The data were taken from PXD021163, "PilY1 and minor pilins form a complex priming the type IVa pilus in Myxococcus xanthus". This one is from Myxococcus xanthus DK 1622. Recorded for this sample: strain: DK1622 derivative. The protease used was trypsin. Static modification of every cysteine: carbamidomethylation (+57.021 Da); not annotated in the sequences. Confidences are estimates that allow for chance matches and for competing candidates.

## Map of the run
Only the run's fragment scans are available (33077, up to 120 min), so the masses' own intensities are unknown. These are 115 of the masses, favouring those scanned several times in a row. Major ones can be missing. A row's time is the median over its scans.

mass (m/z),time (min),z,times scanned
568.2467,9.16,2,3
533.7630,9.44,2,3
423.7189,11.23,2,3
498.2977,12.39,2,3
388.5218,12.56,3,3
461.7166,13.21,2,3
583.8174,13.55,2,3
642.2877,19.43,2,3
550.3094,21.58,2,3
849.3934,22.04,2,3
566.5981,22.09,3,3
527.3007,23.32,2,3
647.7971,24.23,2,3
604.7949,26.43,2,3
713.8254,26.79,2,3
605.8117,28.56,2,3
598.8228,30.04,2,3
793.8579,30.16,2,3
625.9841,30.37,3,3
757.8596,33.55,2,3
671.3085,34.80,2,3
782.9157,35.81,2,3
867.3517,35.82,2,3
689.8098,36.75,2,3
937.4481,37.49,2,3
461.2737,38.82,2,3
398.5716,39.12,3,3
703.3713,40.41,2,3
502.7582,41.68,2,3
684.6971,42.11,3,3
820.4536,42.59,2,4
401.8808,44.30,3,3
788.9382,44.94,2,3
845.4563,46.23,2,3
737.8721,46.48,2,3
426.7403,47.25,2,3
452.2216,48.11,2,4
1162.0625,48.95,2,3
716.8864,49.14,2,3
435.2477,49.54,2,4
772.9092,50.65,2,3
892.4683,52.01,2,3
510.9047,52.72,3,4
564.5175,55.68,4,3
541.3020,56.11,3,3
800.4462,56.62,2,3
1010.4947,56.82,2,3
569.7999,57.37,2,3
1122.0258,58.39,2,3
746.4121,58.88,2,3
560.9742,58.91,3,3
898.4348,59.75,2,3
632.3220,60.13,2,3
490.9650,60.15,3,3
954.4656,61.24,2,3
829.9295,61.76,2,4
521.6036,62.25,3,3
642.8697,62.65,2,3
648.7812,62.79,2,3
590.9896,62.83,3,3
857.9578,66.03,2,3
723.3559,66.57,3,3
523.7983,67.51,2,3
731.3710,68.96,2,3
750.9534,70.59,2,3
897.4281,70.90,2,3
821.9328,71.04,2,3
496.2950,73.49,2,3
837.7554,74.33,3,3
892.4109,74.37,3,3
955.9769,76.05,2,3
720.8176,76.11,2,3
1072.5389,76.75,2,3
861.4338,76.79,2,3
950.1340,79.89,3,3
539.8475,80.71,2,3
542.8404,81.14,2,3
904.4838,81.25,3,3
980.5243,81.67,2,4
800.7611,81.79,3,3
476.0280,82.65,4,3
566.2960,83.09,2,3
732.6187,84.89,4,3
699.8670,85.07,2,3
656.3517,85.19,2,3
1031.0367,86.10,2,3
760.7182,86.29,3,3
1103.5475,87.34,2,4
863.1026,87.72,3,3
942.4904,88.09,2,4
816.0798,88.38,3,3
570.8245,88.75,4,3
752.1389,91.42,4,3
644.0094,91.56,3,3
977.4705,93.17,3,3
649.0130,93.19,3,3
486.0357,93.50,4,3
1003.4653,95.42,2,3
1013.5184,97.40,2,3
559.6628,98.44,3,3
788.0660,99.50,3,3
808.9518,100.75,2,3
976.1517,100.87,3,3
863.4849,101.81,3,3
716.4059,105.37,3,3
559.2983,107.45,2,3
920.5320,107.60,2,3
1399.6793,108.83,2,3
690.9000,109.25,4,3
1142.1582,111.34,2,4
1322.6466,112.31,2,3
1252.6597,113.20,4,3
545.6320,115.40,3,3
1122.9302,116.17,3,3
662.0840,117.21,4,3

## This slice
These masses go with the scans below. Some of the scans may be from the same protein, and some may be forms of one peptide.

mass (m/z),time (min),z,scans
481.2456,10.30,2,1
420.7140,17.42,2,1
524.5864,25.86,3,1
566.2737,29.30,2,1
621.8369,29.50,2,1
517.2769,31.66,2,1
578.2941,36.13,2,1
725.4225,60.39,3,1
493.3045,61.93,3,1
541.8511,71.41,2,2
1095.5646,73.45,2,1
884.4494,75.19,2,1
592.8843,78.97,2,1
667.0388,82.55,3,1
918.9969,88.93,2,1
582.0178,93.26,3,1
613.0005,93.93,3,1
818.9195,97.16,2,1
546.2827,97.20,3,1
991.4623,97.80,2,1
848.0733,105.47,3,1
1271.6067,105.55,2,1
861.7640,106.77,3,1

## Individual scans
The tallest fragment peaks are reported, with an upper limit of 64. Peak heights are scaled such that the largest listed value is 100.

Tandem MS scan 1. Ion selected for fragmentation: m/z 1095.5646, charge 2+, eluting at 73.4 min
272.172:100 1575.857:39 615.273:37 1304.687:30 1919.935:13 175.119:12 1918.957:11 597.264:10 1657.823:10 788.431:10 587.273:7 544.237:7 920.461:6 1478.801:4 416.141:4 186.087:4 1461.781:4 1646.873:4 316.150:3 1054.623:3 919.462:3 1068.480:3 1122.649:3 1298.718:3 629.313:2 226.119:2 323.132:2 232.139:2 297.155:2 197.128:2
Annotated peaks: 175.119: y1, 272.172: y2, 1122.649: y10, 1478.801: y14, 1575.857: y15, 788.431: y15++, 186.087: b2, 416.141: b4, 544.237: b5, 615.273: b6, 1068.480: b11, 1918.957: b19, 1461.781: y14-NH3, 597.264: b6-H2O, 197.128: internal PV, 226.119: internal PAG
Rank 1: GQDDKAPPAGMPVELVVVDPR (confidence 0.90)
Source protein: Alpha-2-macroglobulin (MXAN_2417, Q1D9N6)

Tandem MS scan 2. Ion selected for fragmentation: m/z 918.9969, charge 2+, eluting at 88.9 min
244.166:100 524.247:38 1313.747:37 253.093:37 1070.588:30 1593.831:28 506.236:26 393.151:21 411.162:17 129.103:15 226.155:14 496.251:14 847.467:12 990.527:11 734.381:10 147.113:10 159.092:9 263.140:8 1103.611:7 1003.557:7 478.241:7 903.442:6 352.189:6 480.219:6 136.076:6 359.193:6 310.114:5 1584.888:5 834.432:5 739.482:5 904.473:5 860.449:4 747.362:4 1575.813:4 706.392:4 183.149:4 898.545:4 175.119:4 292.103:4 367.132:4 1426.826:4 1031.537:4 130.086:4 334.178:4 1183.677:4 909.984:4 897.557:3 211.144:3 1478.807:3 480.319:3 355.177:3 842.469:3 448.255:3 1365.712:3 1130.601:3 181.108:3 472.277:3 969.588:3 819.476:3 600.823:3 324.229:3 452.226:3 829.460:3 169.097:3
Annotated peaks: 147.113: y1, 244.166: y2, 359.193: y3, 472.277: y4, 834.432: y7, 990.527: y9, 1103.611: y10, 1313.747: y12, 1426.826: y13, 1584.888: y15, 253.093: b2, 310.114: b3, 411.162: b4, 524.247: b5, 734.381: b7, 847.467: b8, 1003.557: b10, 1365.712: b13, 1478.807: b14, 1593.831: b15, 129.103: y1-H2O, 130.086: y1-NH3, 226.155: y2-H2O, 292.103: b3-H2O, 393.151: b4-H2O, 506.236: b5-H2O, 829.460: b8-H2O, 600.823: b12-H2O++, 1575.813: b15-H2O, 496.251: a5, 706.392: a7, 819.476: a8, 909.984: p-H2O++, 183.149: internal LP-CO, 211.144: internal LP, 324.229: internal LPI, 480.319: internal PIIGV
Rank 1: HDGTLPIIGVNTFLDPK (confidence 0.99)
Source protein: Fused isobutyryl-CoA mutase (icmF, Q1DA41)

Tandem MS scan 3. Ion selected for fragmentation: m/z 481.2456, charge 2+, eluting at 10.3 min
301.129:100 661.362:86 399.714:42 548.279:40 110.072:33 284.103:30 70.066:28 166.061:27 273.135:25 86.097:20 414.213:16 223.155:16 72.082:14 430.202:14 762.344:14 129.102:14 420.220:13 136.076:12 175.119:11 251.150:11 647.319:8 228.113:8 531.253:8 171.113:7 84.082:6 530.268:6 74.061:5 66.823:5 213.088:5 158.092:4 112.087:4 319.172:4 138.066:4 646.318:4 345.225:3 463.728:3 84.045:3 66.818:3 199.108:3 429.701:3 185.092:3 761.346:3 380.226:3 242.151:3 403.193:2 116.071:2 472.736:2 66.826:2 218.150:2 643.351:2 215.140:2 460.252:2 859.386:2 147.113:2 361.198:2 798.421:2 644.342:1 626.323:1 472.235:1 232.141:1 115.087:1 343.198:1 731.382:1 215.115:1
Annotated peaks: 175.119: y1, 232.141: y2, 319.172: y3, 420.220: y4, 548.279: y5, 661.362: y6, 798.421: y7, 399.714: y7++, 301.129: b2, 414.213: b3, 158.092: y1-NH3, 215.115: y2-NH3, 403.193: y4-NH3, 530.268: y5-H2O, 531.253: y5-NH3, 643.351: y6-H2O, 644.342: y6-NH3, 273.135: a2, 472.736: p-NH3++, 223.155: internal HI-CO, 242.151: internal IQ, 251.150: internal HI, 343.198: internal IQT, 74.061: imm T, 84.045: imm Q-NH3, 86.097: imm L/I, 110.072: imm H, 112.087: imm R-NH3, 136.076: imm Y
Rank 1: YHIQTSGR (confidence 0.99)
Source protein: Fused isobutyryl-CoA mutase (icmF, Q1DA41)

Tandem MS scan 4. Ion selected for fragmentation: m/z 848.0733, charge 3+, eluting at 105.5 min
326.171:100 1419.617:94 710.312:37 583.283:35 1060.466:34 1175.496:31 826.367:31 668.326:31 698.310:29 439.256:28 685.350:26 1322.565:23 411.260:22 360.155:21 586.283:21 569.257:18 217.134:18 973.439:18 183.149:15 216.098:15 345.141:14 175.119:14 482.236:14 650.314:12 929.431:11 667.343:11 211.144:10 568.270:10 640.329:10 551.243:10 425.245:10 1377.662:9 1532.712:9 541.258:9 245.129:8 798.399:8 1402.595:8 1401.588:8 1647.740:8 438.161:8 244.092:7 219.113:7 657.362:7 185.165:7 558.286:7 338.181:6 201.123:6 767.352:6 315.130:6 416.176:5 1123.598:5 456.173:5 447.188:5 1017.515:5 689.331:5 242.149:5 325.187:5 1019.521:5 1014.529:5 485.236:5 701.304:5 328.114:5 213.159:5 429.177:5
Annotated peaks: 175.119: y1, 338.181: y2, 482.236: y4, 583.283: y5, 698.310: y6, 826.367: y7, 973.439: y8, 1060.466: y9, 1175.496: y10, 1322.565: y11, 1419.617: y12, 710.312: y12++, 1532.712: y13, 1647.740: y14, 929.431: y16++, 216.098: b2, 345.141: b3, 416.176: b4, 586.283: b6, 685.350: b7, 1123.598: b11, 1402.595: y12-NH3, 701.304: y12-H2O++, 328.114: b3-NH3, 456.173: b5-NH3, 568.270: b6-H2O, 569.257: b6-NH3, 667.343: b7-H2O, 668.326: b7-NH3, 558.286: a6, 183.149: internal PL-CO, 185.165: internal LV-CO, 211.144: internal PL, 213.159: internal LV, 217.134: internal PF-CO, 242.149: internal AGL, 244.092: internal NE, 245.129: internal PF, 315.130: internal NEA, 326.171: internal PLD, 360.155: internal PFD, 439.256: internal PLDL, 447.188: internal PFDS
Rank 1: TNEAGLVPLDLPFDSFQDTGSYR (confidence 0.99)
Source protein: Alpha-2-macroglobulin (MXAN_2417, Q1D9N6)

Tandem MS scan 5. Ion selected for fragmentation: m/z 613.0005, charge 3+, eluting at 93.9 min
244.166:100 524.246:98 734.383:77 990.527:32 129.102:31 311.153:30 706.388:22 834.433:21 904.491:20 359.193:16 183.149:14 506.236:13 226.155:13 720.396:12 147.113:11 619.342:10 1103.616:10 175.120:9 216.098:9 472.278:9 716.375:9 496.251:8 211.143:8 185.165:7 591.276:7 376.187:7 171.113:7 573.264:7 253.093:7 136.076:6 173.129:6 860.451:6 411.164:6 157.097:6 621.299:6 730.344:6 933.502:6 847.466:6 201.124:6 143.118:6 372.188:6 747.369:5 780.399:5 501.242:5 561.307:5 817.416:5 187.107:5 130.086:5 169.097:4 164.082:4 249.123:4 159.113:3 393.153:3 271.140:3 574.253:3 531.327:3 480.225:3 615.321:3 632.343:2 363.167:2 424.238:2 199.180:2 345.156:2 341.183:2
The same neutral mass as scan 2, at another charge, but 5 min later. The peaks in common include scan 2's b8, y1, y2, y3, y4, y7, y9 and y10.
Annotated peaks: 147.113: y1, 244.166: y2, 359.193: y3, 472.278: y4, 619.342: y5, 720.396: y6, 834.433: y7, 933.502: y8, 990.527: y9, 1103.616: y10, 253.093: b2, 411.164: b4, 524.246: b5, 621.299: b6, 311.153: b6++, 734.383: b7, 847.466: b8, 424.238: b8++, 904.491: b9, 129.102: y1-H2O, 130.086: y1-NH3, 226.155: y2-H2O, 341.183: y3-H2O, 817.416: y7-NH3, 393.153: b4-H2O, 506.236: b5-H2O, 716.375: b7-H2O, 496.251: a5, 706.388: a7, 143.118: internal IG-CO, 157.097: internal GV, 171.113: internal IG, 183.149: internal LP-CO, 211.143: internal LP, 216.098: internal NT, 249.123: internal TF, 271.140: internal GVN, 345.156: internal NTF-H2O, 363.167: internal NTF, 372.188: internal GVNT, 376.187: internal FLD
Rank 1: HDGTLPIIGVNTFLDPK (confidence 0.99)
Source protein: Fused isobutyryl-CoA mutase (icmF, Q1DA41)

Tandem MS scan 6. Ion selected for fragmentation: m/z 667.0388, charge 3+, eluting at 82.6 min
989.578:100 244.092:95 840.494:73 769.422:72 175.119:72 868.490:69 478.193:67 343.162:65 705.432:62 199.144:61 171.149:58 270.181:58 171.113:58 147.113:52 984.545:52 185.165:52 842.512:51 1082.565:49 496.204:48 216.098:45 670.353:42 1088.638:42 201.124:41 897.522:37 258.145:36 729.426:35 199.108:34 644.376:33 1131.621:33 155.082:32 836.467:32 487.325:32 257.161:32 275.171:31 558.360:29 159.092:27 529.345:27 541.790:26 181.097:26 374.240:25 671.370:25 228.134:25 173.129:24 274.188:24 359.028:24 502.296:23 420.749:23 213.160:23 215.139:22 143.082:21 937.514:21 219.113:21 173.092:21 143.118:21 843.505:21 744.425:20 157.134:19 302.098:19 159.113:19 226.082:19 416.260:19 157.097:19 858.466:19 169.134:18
Annotated peaks: 175.119: y1, 274.188: y2, 416.260: y4, 529.345: y5, 644.376: y6, 840.494: y8, 420.749: y8++, 897.522: y9, 984.545: y10, 1131.621: y11, 670.353: b6, 769.422: b7, 868.490: b8, 257.161: y2-NH3
Rank 1: GRVEVEVVFSGPVDIAAVR (confidence 0.99)
Source protein: Alpha-2-macroglobulin (MXAN_2417, Q1D9N6)

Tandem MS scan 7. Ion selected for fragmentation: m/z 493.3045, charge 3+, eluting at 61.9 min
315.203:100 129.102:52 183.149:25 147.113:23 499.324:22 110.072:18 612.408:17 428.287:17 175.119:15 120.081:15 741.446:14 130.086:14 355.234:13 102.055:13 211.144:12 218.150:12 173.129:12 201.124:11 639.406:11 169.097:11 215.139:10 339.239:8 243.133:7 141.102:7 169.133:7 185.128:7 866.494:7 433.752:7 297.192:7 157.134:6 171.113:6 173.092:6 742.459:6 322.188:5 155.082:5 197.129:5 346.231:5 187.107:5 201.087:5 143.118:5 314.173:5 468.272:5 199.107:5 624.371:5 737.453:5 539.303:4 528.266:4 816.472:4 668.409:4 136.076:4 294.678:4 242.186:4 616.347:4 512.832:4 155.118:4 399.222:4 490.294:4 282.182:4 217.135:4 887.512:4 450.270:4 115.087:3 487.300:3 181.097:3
Annotated peaks: 147.113: y1, 218.150: y2, 315.203: y3, 428.287: y4, 499.324: y5, 612.408: y6, 741.446: y7, 211.144: b2, 339.239: b3, 624.371: b6, 737.453: b7, 866.494: b8, 433.752: b8++, 490.294: b9++, 129.102: y1-H2O, 130.086: y1-NH3, 201.124: y2-NH3, 297.192: y3-H2O, 183.149: a2, 487.300: p-H2O+++, 141.102: internal PA-CO, 157.134: internal LA-CO, 169.097: internal PA, 171.113: internal PT-CO, 181.097: internal PT-H2O, 185.128: internal LA, 199.107: internal PT, 215.139: internal LE-CO, 242.186: internal LK, 243.133: internal LE, 282.182: internal ALP, 314.173: internal ELA, 399.222: internal PTSL, 528.266: internal PTSLE, 102.055: imm E
Rank 1: PLKPTSLELALPAK (confidence 0.99)
Source protein: Alpha-2-macroglobulin (MXAN_2417, Q1D9N6)

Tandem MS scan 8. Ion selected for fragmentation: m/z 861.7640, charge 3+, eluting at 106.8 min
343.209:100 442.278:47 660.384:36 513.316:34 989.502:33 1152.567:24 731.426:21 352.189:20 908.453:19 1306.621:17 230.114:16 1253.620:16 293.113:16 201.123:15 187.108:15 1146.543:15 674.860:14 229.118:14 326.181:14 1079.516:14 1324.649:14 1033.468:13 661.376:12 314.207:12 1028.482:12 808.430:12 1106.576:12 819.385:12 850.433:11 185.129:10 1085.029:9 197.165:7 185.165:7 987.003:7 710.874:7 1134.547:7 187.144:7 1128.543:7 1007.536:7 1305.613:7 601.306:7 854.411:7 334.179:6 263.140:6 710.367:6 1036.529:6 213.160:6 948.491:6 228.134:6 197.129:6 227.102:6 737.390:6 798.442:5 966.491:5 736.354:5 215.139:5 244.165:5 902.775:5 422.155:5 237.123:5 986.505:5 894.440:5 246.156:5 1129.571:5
Annotated peaks: 246.156: y2, 343.209: y3, 442.278: y4, 513.316: y5, 660.384: y6, 731.426: y7, 989.502: y9, 1152.567: y10, 1253.620: y11, 1324.649: y12, 229.118: b2, 1033.468: b12, 1146.543: b13, 326.181: y3-NH3, 1134.547: y10-H2O, 710.367: y13-H2O++, 1128.543: b13-H2O, 201.123: a2, 185.129: internal LA, 187.108: internal SV, 197.129: internal VP, 230.114: internal AGT, 293.113: internal YE, 422.155: internal YEE, 710.874: y13-H2O++ 13C
Rank 1: IDAGTSSVGGGMLLATYEEAFAVPAR (confidence 0.99)
Source protein: Alpha-2-macroglobulin (MXAN_2417, Q1D9N6)

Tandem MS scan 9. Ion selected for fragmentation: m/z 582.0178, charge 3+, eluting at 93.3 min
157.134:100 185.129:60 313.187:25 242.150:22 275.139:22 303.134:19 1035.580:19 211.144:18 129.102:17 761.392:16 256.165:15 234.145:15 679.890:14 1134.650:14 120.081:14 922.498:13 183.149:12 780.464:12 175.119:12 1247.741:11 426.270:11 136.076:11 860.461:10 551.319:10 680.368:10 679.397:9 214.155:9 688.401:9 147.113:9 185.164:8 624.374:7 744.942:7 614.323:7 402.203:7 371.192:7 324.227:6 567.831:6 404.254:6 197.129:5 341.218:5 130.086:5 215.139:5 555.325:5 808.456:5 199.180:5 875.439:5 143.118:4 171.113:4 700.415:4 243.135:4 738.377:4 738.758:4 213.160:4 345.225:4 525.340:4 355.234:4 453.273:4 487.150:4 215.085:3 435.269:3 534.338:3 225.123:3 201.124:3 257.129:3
Annotated peaks: 147.113: y1, 234.145: y2, 404.254: y4, 551.319: y5, 680.368: y6, 808.456: y7, 922.498: y8, 1035.580: y9, 1134.650: y10, 567.831: y10++, 1247.741: y11, 624.374: y11++, 688.401: y12++, 744.942: y13++, 780.464: y14++, 185.129: b2, 256.165: b3, 129.102: y1-H2O, 130.086: y1-NH3, 679.397: y12-H2O++, 679.890: y12-NH3++, 157.134: a2, 143.118: internal GL-CO, 171.113: internal GL, 185.164: internal LV-CO, 201.124: internal LS, 213.160: internal LV, 214.155: internal IQ-CO, 242.150: internal IQ, 313.187: internal AIQ, 341.218: internal QLV, 355.234: internal IQL, 426.270: internal LAIQ, 120.081: imm F
Rank 1: ALAIQLVINKEFGLSK (confidence 0.99)
Source protein: Fused isobutyryl-CoA mutase (icmF, Q1DA41)

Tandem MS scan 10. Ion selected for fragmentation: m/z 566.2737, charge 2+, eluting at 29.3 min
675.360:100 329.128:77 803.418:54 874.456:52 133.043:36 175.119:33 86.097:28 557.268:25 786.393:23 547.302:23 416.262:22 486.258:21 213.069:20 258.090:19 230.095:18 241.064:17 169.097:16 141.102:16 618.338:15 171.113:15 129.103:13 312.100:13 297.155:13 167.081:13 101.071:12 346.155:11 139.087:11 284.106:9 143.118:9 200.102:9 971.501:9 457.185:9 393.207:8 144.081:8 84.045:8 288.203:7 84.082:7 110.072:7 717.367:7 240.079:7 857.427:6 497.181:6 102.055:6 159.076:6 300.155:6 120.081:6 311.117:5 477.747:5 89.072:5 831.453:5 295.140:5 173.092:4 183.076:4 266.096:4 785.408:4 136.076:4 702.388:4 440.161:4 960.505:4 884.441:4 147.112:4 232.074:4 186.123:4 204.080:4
Annotated peaks: 175.119: y1, 288.203: y2, 416.262: y4, 547.302: y5, 618.338: y6, 675.360: y7, 803.418: y8, 874.456: y9, 971.501: y10, 486.258: y10++, 258.090: b2, 329.128: b3, 457.185: b4, 786.393: y8-NH3, 857.427: y9-NH3, 477.747: y10-NH3++, 240.079: b2-H2O, 311.117: b3-H2O, 440.161: b4-NH3, 497.181: b5-NH3, 133.043: a1, 230.095: a2, 557.268: p-H2O++, 141.102: internal PA-CO, 169.097: internal PA, 200.102: internal AQ, 297.155: internal PAQ, 84.045: imm Q-NH3, 86.097: imm L/I, 101.071: imm Q
Rank 1: CPAQGAMGALR (confidence 0.99)
Source protein: Alpha-2-macroglobulin (MXAN_2417, Q1D9N6)

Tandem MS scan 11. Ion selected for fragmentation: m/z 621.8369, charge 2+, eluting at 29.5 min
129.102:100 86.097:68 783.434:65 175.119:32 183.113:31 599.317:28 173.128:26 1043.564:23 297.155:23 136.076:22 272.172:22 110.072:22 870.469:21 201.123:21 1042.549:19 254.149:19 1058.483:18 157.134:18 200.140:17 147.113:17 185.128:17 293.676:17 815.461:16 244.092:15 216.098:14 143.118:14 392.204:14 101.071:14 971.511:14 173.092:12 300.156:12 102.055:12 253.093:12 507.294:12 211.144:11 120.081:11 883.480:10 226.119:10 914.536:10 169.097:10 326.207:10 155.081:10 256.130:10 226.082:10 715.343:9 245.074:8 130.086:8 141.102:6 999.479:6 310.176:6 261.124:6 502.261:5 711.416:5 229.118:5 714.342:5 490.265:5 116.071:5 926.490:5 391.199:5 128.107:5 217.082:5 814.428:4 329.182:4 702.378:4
Annotated peaks: 175.119: y1, 272.172: y2, 502.261: y4, 783.434: y7, 870.469: y8, 1042.549: y10, 201.123: b2, 971.511: b10, 183.113: b2-H2O, 254.149: b3-H2O, 173.128: a2, 256.130: internal SPA, 86.097: imm L/I, 102.055: imm E
Rank 1: VTATSPALTEPR (confidence 0.99)
Source protein: Ompa-related protein (MXAN_6415, Q1CYI4)
Further peaks fit a co-eluting peptide: AKEVLDIQAGAK, charge 2, m/z 621.86; its peaks: 147.113: y1, 200.140: b2, 329.182: b3, 702.378: y7, 815.461: y8, 914.536: y9

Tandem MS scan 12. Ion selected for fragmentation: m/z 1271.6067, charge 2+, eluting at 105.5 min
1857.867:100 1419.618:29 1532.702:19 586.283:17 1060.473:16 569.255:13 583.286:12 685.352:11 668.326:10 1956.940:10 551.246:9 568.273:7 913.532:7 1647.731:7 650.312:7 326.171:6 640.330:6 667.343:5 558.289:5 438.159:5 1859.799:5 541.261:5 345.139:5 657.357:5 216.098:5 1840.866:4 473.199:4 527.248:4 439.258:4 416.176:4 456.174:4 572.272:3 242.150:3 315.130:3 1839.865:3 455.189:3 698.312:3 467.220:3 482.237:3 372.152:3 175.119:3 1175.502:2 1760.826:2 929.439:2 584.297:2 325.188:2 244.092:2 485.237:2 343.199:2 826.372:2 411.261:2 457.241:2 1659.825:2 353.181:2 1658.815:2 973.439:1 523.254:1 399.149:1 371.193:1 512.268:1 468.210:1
The same neutral mass as scan 4, in a different charge state and at about the same time. Shared peaks include that scan's y7, y8, y9, y10, y12, y13, y14 and y16++.
Annotated peaks: 175.119: y1, 482.237: y4, 583.286: y5, 698.312: y6, 826.372: y7, 973.439: y8, 1060.473: y9, 1175.502: y10, 1419.618: y12, 1532.702: y13, 1647.731: y14, 1760.826: y15, 1857.867: y16, 929.439: y16++, 1956.940: y17, 216.098: b2, 345.139: b3, 416.176: b4, 473.199: b5, 586.283: b6, 685.352: b7, 1839.865: y16-H2O, 399.149: b4-NH3, 455.189: b5-H2O, 456.174: b5-NH3, 568.273: b6-H2O, 569.255: b6-NH3, 667.343: b7-H2O, 668.326: b7-NH3, 558.289: a6, 657.357: a7, 242.150: internal AGL, 244.092: internal NE, 315.130: internal NEA, 326.171: internal PLD, 371.193: internal EAGL, 372.152: internal NEAG, 439.258: internal PLDL, 1840.866: y16-H2O 13C
Rank 1: TNEAGLVPLDLPFDSFQDTGSYR (confidence 0.99)
Source protein: Alpha-2-macroglobulin (MXAN_2417, Q1D9N6)

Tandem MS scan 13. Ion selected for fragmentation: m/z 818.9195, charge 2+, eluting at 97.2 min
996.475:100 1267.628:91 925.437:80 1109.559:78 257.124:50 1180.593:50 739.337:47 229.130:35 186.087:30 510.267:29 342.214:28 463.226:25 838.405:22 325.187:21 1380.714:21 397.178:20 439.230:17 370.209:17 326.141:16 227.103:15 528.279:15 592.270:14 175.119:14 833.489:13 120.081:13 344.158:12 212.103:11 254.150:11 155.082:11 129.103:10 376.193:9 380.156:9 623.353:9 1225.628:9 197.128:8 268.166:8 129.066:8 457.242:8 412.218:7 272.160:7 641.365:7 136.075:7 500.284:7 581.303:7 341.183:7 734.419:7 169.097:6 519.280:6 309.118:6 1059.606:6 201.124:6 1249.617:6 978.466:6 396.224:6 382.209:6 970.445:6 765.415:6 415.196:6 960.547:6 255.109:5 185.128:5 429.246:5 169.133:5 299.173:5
Annotated peaks: 175.119: y1, 376.193: y4, 463.226: y5, 592.270: y6, 739.337: y7, 838.405: y8, 925.437: y9, 996.475: y10, 1109.559: y11, 1180.593: y12, 1267.628: y13, 1380.714: y14, 129.066: b2, 186.087: b3, 257.124: b4, 370.209: b5, 457.242: b6, 528.279: b7, 641.365: b8, 978.466: y10-H2O, 1249.617: y13-H2O, 439.230: b6-H2O, 510.267: b7-H2O, 623.353: b8-H2O, 229.130: a4, 342.214: a5, 429.246: a6, 500.284: a7, 185.128: internal AL, 201.124: internal LS, 254.150: internal ALS-H2O, 272.160: internal ALS, 120.081: imm F
Rank 1: GAGALSALASVFESGSGR (confidence 0.99)
Source protein: Alpha-2-macroglobulin (MXAN_2417, Q1D9N6)
Further peaks fit a co-eluting peptide: HVTPVSLVPEVAPYTVFVDGISK, charge 3, m/z 818.78; its peaks: 519.280: y5, 734.419: b7, 765.415: y7, 833.489: b8

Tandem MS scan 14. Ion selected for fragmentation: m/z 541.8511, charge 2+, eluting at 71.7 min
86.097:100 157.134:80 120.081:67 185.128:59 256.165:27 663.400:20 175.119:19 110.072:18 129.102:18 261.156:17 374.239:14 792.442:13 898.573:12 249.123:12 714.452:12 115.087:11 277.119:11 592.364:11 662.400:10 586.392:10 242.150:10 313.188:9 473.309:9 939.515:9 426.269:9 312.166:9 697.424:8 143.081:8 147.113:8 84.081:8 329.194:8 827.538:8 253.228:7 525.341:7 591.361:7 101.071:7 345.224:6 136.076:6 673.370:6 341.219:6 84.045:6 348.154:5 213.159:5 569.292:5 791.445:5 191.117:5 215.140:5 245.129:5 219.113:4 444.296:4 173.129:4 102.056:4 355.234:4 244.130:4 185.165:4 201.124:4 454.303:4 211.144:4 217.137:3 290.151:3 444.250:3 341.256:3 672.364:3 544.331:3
Relative to scan 9, the neutral mass is about 661.34 Da lighter. Recurring here: that scan's b2, b3 and y1. Shifted by that mass: scan 9's y8 to 261.156 (y2 here), y9 to 374.239 (y3 here), y10 to 473.309 (y4 here), y11 to 586.392 (y5 here).
Annotated peaks: 147.113: y1, 261.156: y2, 374.239: y3, 473.309: y4, 586.392: y5, 714.452: y6, 827.538: y7, 898.573: y8, 185.128: b2, 256.165: b3, 129.102: y1-H2O, 244.130: y2-NH3, 697.424: y6-NH3, 157.134: a2, 185.165: internal LV-CO, 213.159: internal LV, 242.150: internal IQ, 313.188: internal AIQ, 341.219: internal QLV, 355.234: internal IQL, 426.269: internal LAIQ, 454.303: internal IQLV, 84.045: imm Q-NH3, 84.081: imm K-NH3, 86.097: imm L/I, 101.071: imm Q
Rank 1: ALAIQLVINK (confidence 0.99)
Source protein: Fused isobutyryl-CoA mutase (icmF, Q1DA41)
Further peaks fit a co-eluting peptide: AAFEAFVGLR, charge 2, m/z 540.79; its peaks: 143.081: b2, 175.119: y1, 290.151: b3, 345.224: y3, 444.296: y4, 591.361: y5, 662.400: y6, 791.445: y7

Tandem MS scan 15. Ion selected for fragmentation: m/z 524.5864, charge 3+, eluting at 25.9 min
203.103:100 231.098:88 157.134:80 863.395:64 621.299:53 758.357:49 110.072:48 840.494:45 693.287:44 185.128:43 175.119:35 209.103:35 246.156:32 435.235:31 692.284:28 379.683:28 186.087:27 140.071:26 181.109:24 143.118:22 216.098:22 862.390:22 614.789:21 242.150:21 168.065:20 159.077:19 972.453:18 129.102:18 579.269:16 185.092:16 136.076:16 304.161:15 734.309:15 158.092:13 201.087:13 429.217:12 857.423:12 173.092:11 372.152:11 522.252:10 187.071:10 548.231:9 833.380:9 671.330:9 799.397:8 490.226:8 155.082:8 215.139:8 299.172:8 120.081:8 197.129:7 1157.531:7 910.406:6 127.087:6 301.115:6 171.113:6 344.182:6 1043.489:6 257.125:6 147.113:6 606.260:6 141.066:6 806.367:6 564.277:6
Annotated peaks: 175.119: y1, 435.235: y3, 564.277: y4, 621.299: y5, 758.357: y6, 379.683: y6++, 857.423: y7, 429.217: y7++, 972.453: y8, 1043.489: y9, 522.252: y9++, 1157.531: y10, 579.269: y10++, 614.789: y11++, 671.330: y12++, 231.098: b2, 344.182: b3, 158.092: y1-NH3, 203.103: a2, 159.077: internal AD-CO, 186.087: internal AN, 187.071: internal AD, 257.125: internal ANA, 299.172: internal IAN, 301.115: internal NAD, 372.152: internal ANAD, 110.072: imm H, 136.076: imm Y
Rank 1: TEIANADVHGEPYR (confidence 0.99)
Source protein: Alpha-2-macroglobulin (MXAN_2417, Q1D9N6)
Further peaks fit a co-eluting peptide: ALGISDEDAR, charge 2, m/z 523.76; its peaks: 185.128: b2, 242.150: b3, 246.156: y2, 490.226: y4, 692.284: y6, 862.390: y8

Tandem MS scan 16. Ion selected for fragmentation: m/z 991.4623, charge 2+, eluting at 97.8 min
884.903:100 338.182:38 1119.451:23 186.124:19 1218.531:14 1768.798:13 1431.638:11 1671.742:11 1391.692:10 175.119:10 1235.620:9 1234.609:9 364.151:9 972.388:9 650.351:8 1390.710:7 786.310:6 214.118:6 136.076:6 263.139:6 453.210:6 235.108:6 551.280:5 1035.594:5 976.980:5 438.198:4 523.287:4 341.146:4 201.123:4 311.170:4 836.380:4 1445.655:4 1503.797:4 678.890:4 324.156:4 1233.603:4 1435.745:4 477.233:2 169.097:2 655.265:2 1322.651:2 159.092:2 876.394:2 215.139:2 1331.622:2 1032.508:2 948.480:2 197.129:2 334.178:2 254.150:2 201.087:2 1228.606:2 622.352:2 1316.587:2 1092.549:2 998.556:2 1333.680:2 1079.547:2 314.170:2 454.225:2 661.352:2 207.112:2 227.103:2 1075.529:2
Annotated peaks: 175.119: y1, 338.182: y2, 453.210: y3, 655.265: y5, 786.310: y6, 972.388: y7, 1119.451: y8, 1218.531: y9, 1331.622: y10, 1445.655: y11, 1671.742: y13, 836.380: y13++, 1768.798: y14, 884.903: y14++, 214.118: b2, 311.170: b3, 876.394: y14-NH3++, 186.124: a2, 197.129: internal VP, 227.103: internal PE, 324.156: internal PPE, 341.146: internal PEN, 438.198: internal PPEN, 551.280: internal PPENL, 650.351: internal PPENLV, 136.076: imm Y, 159.092: imm W
Rank 1: NVPPENLVFWMSDDYR (confidence 0.99)
Source protein: Alpha-2-macroglobulin (MXAN_2417, Q1D9N6)
Further peaks fit a co-eluting peptide: YAEILGVGVEELEFGTPR, charge 2, m/z 990.01; its peaks: 235.108: b2, 364.151: b3, 477.233: b4, 948.480: y8, 1233.603: y11

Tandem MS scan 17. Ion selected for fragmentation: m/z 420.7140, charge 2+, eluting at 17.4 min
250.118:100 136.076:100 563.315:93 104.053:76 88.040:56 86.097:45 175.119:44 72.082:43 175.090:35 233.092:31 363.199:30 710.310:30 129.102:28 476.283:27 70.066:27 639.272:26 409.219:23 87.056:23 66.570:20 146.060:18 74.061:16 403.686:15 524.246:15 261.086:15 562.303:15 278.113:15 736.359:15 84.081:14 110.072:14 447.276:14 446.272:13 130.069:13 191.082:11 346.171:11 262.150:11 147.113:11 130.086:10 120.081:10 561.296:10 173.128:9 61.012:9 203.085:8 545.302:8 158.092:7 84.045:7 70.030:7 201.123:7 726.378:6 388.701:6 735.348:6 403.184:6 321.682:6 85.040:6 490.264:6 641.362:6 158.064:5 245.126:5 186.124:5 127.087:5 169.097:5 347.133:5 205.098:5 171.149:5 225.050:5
Annotated peaks: 175.119: y1, 262.150: y2, 363.199: y3, 476.283: y4, 563.315: y5, 726.378: y6, 278.113: b2, 158.092: y1-NH3, 245.126: y2-NH3, 346.171: y3-NH3, 545.302: y5-H2O, 261.086: b2-NH3, 347.133: b3-H2O, 87.056: a1, 250.118: a2, 173.128: internal SI-CO, 201.123: internal SI, 74.061: imm T, 86.097: imm L/I, 136.076: imm Y
Rank 1: NYSITSR (confidence 0.99)
Source protein: Fused isobutyryl-CoA mutase (icmF, Q1DA41)
Further peaks fit a co-eluting peptide: MADDSFR, charge 2, m/z 421.18; its peaks: 203.085: b2, 409.219: y3, 524.246: y4, 639.272: y5, 710.310: y6

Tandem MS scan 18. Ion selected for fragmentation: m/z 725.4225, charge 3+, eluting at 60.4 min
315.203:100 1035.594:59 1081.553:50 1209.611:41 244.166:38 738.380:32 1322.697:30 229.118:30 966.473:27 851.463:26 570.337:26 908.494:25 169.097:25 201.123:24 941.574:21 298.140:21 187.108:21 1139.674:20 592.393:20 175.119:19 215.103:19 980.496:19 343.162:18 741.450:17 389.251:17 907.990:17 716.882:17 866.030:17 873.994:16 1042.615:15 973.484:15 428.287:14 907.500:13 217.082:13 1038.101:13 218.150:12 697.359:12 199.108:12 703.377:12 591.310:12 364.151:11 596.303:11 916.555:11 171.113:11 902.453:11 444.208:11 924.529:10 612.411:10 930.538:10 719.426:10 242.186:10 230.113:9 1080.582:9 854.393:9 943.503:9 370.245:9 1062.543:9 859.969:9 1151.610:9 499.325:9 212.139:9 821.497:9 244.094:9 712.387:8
Relative to scan 7, the neutral mass is about 696.35 Da heavier. Shared peaks include that scan's y2, y3, y4, y5, y6 and y7. Moved by the same mass: scan 7's b2 to 907.500 (b8 here), b3 to 1035.594 (b9 here).
Annotated peaks: 218.150: y2, 315.203: y3, 428.287: y4, 499.325: y5, 612.411: y6, 741.450: y7, 941.574: y9, 1042.615: y10, 1139.674: y11, 570.337: y11++, 866.030: y16++, 916.555: y17++, 1038.101: y19++, 215.103: b2, 343.162: b3, 444.208: b4, 697.359: b6, 907.500: b8, 1035.594: b9, 873.994: b16++, 930.538: b17++, 201.123: y2-NH3, 187.108: a2, 719.426: p-H2O+++, 169.097: internal PA, 171.113: internal TP-CO, 199.108: internal TP, 230.113: internal QT, 244.094: internal DQ, 592.393: internal PRPLK
Rank 1: VDQTPRPLKPTSLELALPAK (confidence 0.99)
Source protein: Alpha-2-macroglobulin (MXAN_2417, Q1D9N6)
Further peaks fit a co-eluting peptide: KLQTEIFSDLTR, charge 2, m/z 725.90; its peaks: 175.119: y1, 242.186: b2, 370.245: b3, 389.251: y3, 591.310: y5, 738.380: y6, 851.463: y7, 1062.543: b9, 1081.553: y9, 1209.611: y10, 1322.697: y11

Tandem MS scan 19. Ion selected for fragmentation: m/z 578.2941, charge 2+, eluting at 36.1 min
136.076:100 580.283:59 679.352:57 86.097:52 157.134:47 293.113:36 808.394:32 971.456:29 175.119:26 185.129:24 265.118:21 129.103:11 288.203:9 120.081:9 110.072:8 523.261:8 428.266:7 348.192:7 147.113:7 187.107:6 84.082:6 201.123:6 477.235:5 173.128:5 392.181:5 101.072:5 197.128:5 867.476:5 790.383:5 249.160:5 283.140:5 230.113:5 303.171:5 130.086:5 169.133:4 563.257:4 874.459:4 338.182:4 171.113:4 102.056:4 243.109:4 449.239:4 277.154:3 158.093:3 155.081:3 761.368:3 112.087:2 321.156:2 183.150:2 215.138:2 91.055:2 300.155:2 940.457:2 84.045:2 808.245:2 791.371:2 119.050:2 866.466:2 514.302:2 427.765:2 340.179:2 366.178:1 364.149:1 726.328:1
Annotated peaks: 175.119: y1, 338.182: y2, 523.261: y4, 580.283: y5, 679.352: y6, 340.179: y6++, 808.394: y7, 971.456: y8, 185.129: b2, 348.192: b3, 477.235: b4, 158.093: y1-NH3, 321.156: y2-NH3, 563.257: y5-NH3, 790.383: y7-H2O, 791.371: y7-NH3, 157.134: a2, 449.239: a4, 243.109: internal GGQ, 249.160: internal LY-CO, 265.118: internal YE-CO, 277.154: internal LY, 293.113: internal YE, 392.181: internal YEV, 84.045: imm E-H2O, 86.097: imm L/I, 101.072: imm Q, 102.056: imm E, 112.087: imm R-NH3, 136.076: imm Y
Rank 1: ALYEVGGQYR (confidence 0.99)
Source protein: Fused isobutyryl-CoA mutase (icmF, Q1DA41)

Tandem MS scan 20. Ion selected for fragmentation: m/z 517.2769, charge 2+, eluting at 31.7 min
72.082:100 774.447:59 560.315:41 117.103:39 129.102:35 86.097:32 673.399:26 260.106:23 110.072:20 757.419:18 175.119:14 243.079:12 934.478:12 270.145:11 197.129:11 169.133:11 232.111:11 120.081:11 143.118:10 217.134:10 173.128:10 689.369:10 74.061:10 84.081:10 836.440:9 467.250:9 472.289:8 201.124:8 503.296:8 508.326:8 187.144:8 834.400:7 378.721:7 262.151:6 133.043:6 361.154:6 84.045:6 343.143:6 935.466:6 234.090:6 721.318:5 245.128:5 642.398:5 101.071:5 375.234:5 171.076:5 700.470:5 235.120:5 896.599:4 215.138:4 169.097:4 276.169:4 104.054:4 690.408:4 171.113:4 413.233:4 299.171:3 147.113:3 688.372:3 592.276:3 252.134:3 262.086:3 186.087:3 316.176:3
Annotated peaks: 175.119: y1, 262.151: y2, 375.234: y3, 503.296: y4, 560.315: y5, 673.399: y6, 774.447: y7, 934.478: y8, 260.106: b2, 361.154: b3, 757.419: y7-NH3, 378.721: y7-H2O++, 343.143: b3-H2O, 232.111: a2, 143.118: internal LG-CO, 171.113: internal LG, 173.128: internal LS-CO, 186.087: internal GQ, 187.144: internal TL-CO, 197.129: internal TL-H2O, 201.124: internal LS, 215.138: internal TL, 234.090: internal CT-CO, 262.086: internal CT, 299.171: internal LGQ, 72.082: imm V, 74.061: imm T, 84.045: imm Q-NH3, 86.097: imm L/I, 101.071: imm Q, 133.043: imm C(cam)
Rank 1: VCTLGQLSR (confidence 0.99)
Source protein: Fused isobutyryl-CoA mutase (icmF, Q1DA41)

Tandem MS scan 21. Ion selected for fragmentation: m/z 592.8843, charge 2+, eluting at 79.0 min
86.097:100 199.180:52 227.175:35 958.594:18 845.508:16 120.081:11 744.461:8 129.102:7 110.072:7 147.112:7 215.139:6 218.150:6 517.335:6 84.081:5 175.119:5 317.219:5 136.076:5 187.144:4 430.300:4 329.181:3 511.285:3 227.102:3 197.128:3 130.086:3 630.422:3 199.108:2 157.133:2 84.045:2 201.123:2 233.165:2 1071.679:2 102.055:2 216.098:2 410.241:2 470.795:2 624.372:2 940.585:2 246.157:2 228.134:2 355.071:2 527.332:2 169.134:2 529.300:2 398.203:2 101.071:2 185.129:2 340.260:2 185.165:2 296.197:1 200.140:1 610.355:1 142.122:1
Annotated peaks: 147.112: y1, 218.150: y2, 317.219: y3, 430.300: y4, 517.335: y5, 630.422: y6, 744.461: y7, 845.508: y8, 958.594: y9, 1071.679: y10, 227.175: b2, 340.260: b3, 129.102: y1-H2O, 130.086: y1-NH3, 200.140: y2-H2O, 201.123: y2-NH3, 940.585: y9-H2O, 470.795: y9-H2O++, 527.332: y10-H2O++, 199.180: a2, 187.144: internal LT-CO, 197.128: internal LT-H2O, 215.139: internal LT, 216.098: internal TN, 228.134: internal NL, 329.181: internal LTN, 84.081: imm K-NH3, 86.097: imm L/I
Rank 1: ILLTNLSLVAK (confidence 0.99)
Source protein: Alpha-2-macroglobulin (MXAN_2417, Q1D9N6)

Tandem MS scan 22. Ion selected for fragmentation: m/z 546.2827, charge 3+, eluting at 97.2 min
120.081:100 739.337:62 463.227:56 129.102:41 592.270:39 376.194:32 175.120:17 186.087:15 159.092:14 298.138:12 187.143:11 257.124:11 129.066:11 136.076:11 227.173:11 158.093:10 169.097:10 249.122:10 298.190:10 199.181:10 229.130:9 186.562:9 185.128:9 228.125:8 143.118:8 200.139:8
The same neutral mass as scan 13, in a different charge state and at about the same time. Shared peaks include scan 13's b2, b3, b4, y1, y4, y5, y6 and y7.
Annotated peaks: 175.120: y1, 376.194: y4, 463.227: y5, 592.270: y6, 739.337: y7, 129.066: b2, 186.087: b3, 257.124: b4, 158.093: a3, 229.130: a4, 185.128: internal AL, 120.081: imm F
Rank 1: GAGALSALASVFESGSGR (confidence 0.90)
Source protein: Alpha-2-macroglobulin (MXAN_2417, Q1D9N6)

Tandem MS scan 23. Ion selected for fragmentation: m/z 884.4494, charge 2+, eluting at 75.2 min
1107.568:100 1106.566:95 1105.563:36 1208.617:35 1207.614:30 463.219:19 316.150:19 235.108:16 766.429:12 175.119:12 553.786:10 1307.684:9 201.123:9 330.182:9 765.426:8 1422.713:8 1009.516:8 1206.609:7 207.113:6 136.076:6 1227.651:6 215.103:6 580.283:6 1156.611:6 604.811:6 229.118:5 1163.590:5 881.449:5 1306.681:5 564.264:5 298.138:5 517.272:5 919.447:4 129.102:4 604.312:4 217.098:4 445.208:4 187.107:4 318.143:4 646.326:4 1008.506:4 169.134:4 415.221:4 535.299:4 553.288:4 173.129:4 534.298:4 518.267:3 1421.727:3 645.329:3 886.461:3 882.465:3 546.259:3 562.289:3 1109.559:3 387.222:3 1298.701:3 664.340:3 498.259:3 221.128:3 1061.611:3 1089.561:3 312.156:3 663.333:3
Annotated peaks: 175.119: y1, 765.426: y7, 1008.506: y10, 1105.563: y11, 553.288: y11++, 1206.609: y12, 235.108: b2, 463.219: b4, 562.289: b5, 663.333: b6, 217.098: b2-H2O, 330.182: b3-H2O, 445.208: b4-H2O, 645.329: b6-H2O, 207.113: a2, 298.138: internal SLD-H2O, 316.150: internal SLD, 415.221: internal SLDV, 136.076: imm Y
Rank 1: FSLDVTPGADSAGYIVR (confidence 0.90)
Source protein: Alpha-2-macroglobulin (MXAN_2417, Q1D9N6)

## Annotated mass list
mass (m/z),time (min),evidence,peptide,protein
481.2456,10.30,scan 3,YHIQTSGR,icmF
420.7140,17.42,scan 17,NYSITSR,icmF
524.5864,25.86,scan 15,TEIANADVHGEPYR,Alpha-2-macroglobulin (Q1D9N6)
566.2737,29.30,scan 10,CPAQGAMGALR,Alpha-2-macroglobulin (Q1D9N6)
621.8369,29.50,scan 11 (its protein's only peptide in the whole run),VTATSPALTEPR,Ompa-related protein (Q1CYI4) (rests on one peptide)
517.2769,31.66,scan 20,VCTLGQLSR,icmF
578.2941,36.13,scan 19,ALYEVGGQYR,icmF
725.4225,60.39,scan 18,VDQTPRPLKPTSLELALPAK,Alpha-2-macroglobulin (Q1D9N6)
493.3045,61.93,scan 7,PLKPTSLELALPAK,Alpha-2-macroglobulin (Q1D9N6)
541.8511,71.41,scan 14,ALAIQLVINK,icmF
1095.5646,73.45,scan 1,GQDDKAPPAGMPVELVVVDPR,Alpha-2-macroglobulin (Q1D9N6)
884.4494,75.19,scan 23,FSLDVTPGADSAGYIVR,Alpha-2-macroglobulin (Q1D9N6)
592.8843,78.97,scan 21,ILLTNLSLVAK,Alpha-2-macroglobulin (Q1D9N6)
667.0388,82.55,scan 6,GRVEVEVVFSGPVDIAAVR,Alpha-2-macroglobulin (Q1D9N6)
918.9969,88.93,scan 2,HDGTLPIIGVNTFLDPK,icmF
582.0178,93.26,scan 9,ALAIQLVINKEFGLSK,icmF
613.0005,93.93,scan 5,HDGTLPIIGVNTFLDPK,icmF
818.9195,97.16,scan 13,GAGALSALASVFESGSGR,Alpha-2-macroglobulin (Q1D9N6)
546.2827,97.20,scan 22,GAGALSALASVFESGSGR,Alpha-2-macroglobulin (Q1D9N6)
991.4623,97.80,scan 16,NVPPENLVFWMSDDYR,Alpha-2-macroglobulin (Q1D9N6)
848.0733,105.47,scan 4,TNEAGLVPLDLPFDSFQDTGSYR,Alpha-2-macroglobulin (Q1D9N6)
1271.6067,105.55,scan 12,TNEAGLVPLDLPFDSFQDTGSYR,Alpha-2-macroglobulin (Q1D9N6)
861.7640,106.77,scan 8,IDAGTSSVGGGMLLATYEEAFAVPAR,Alpha-2-macroglobulin (Q1D9N6)

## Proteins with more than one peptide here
- Scans 1, 4, 6, 7, 8, 10, 12, 13, 15, 16, 18, 21, 22 and 23: 12 peptides of Alpha-2-macroglobulin (MXAN_2417, Q1D9N6). These scans cover residues 191-209, 376-401, 438-453, 512-522, 610-623, 653-673, 684-706, 820-848, 949-965 and 992-1011 of its 1913 residues.
- Scans 2, 3, 5, 9, 14, 17, 19 and 20: 7 peptides of Fused isobutyryl-CoA mutase (icmF, Q1DA41). These scans cover residues 924-931, 980-995, 1055-1071, 1090-1096 and 1134-1152 of its 1155 residues.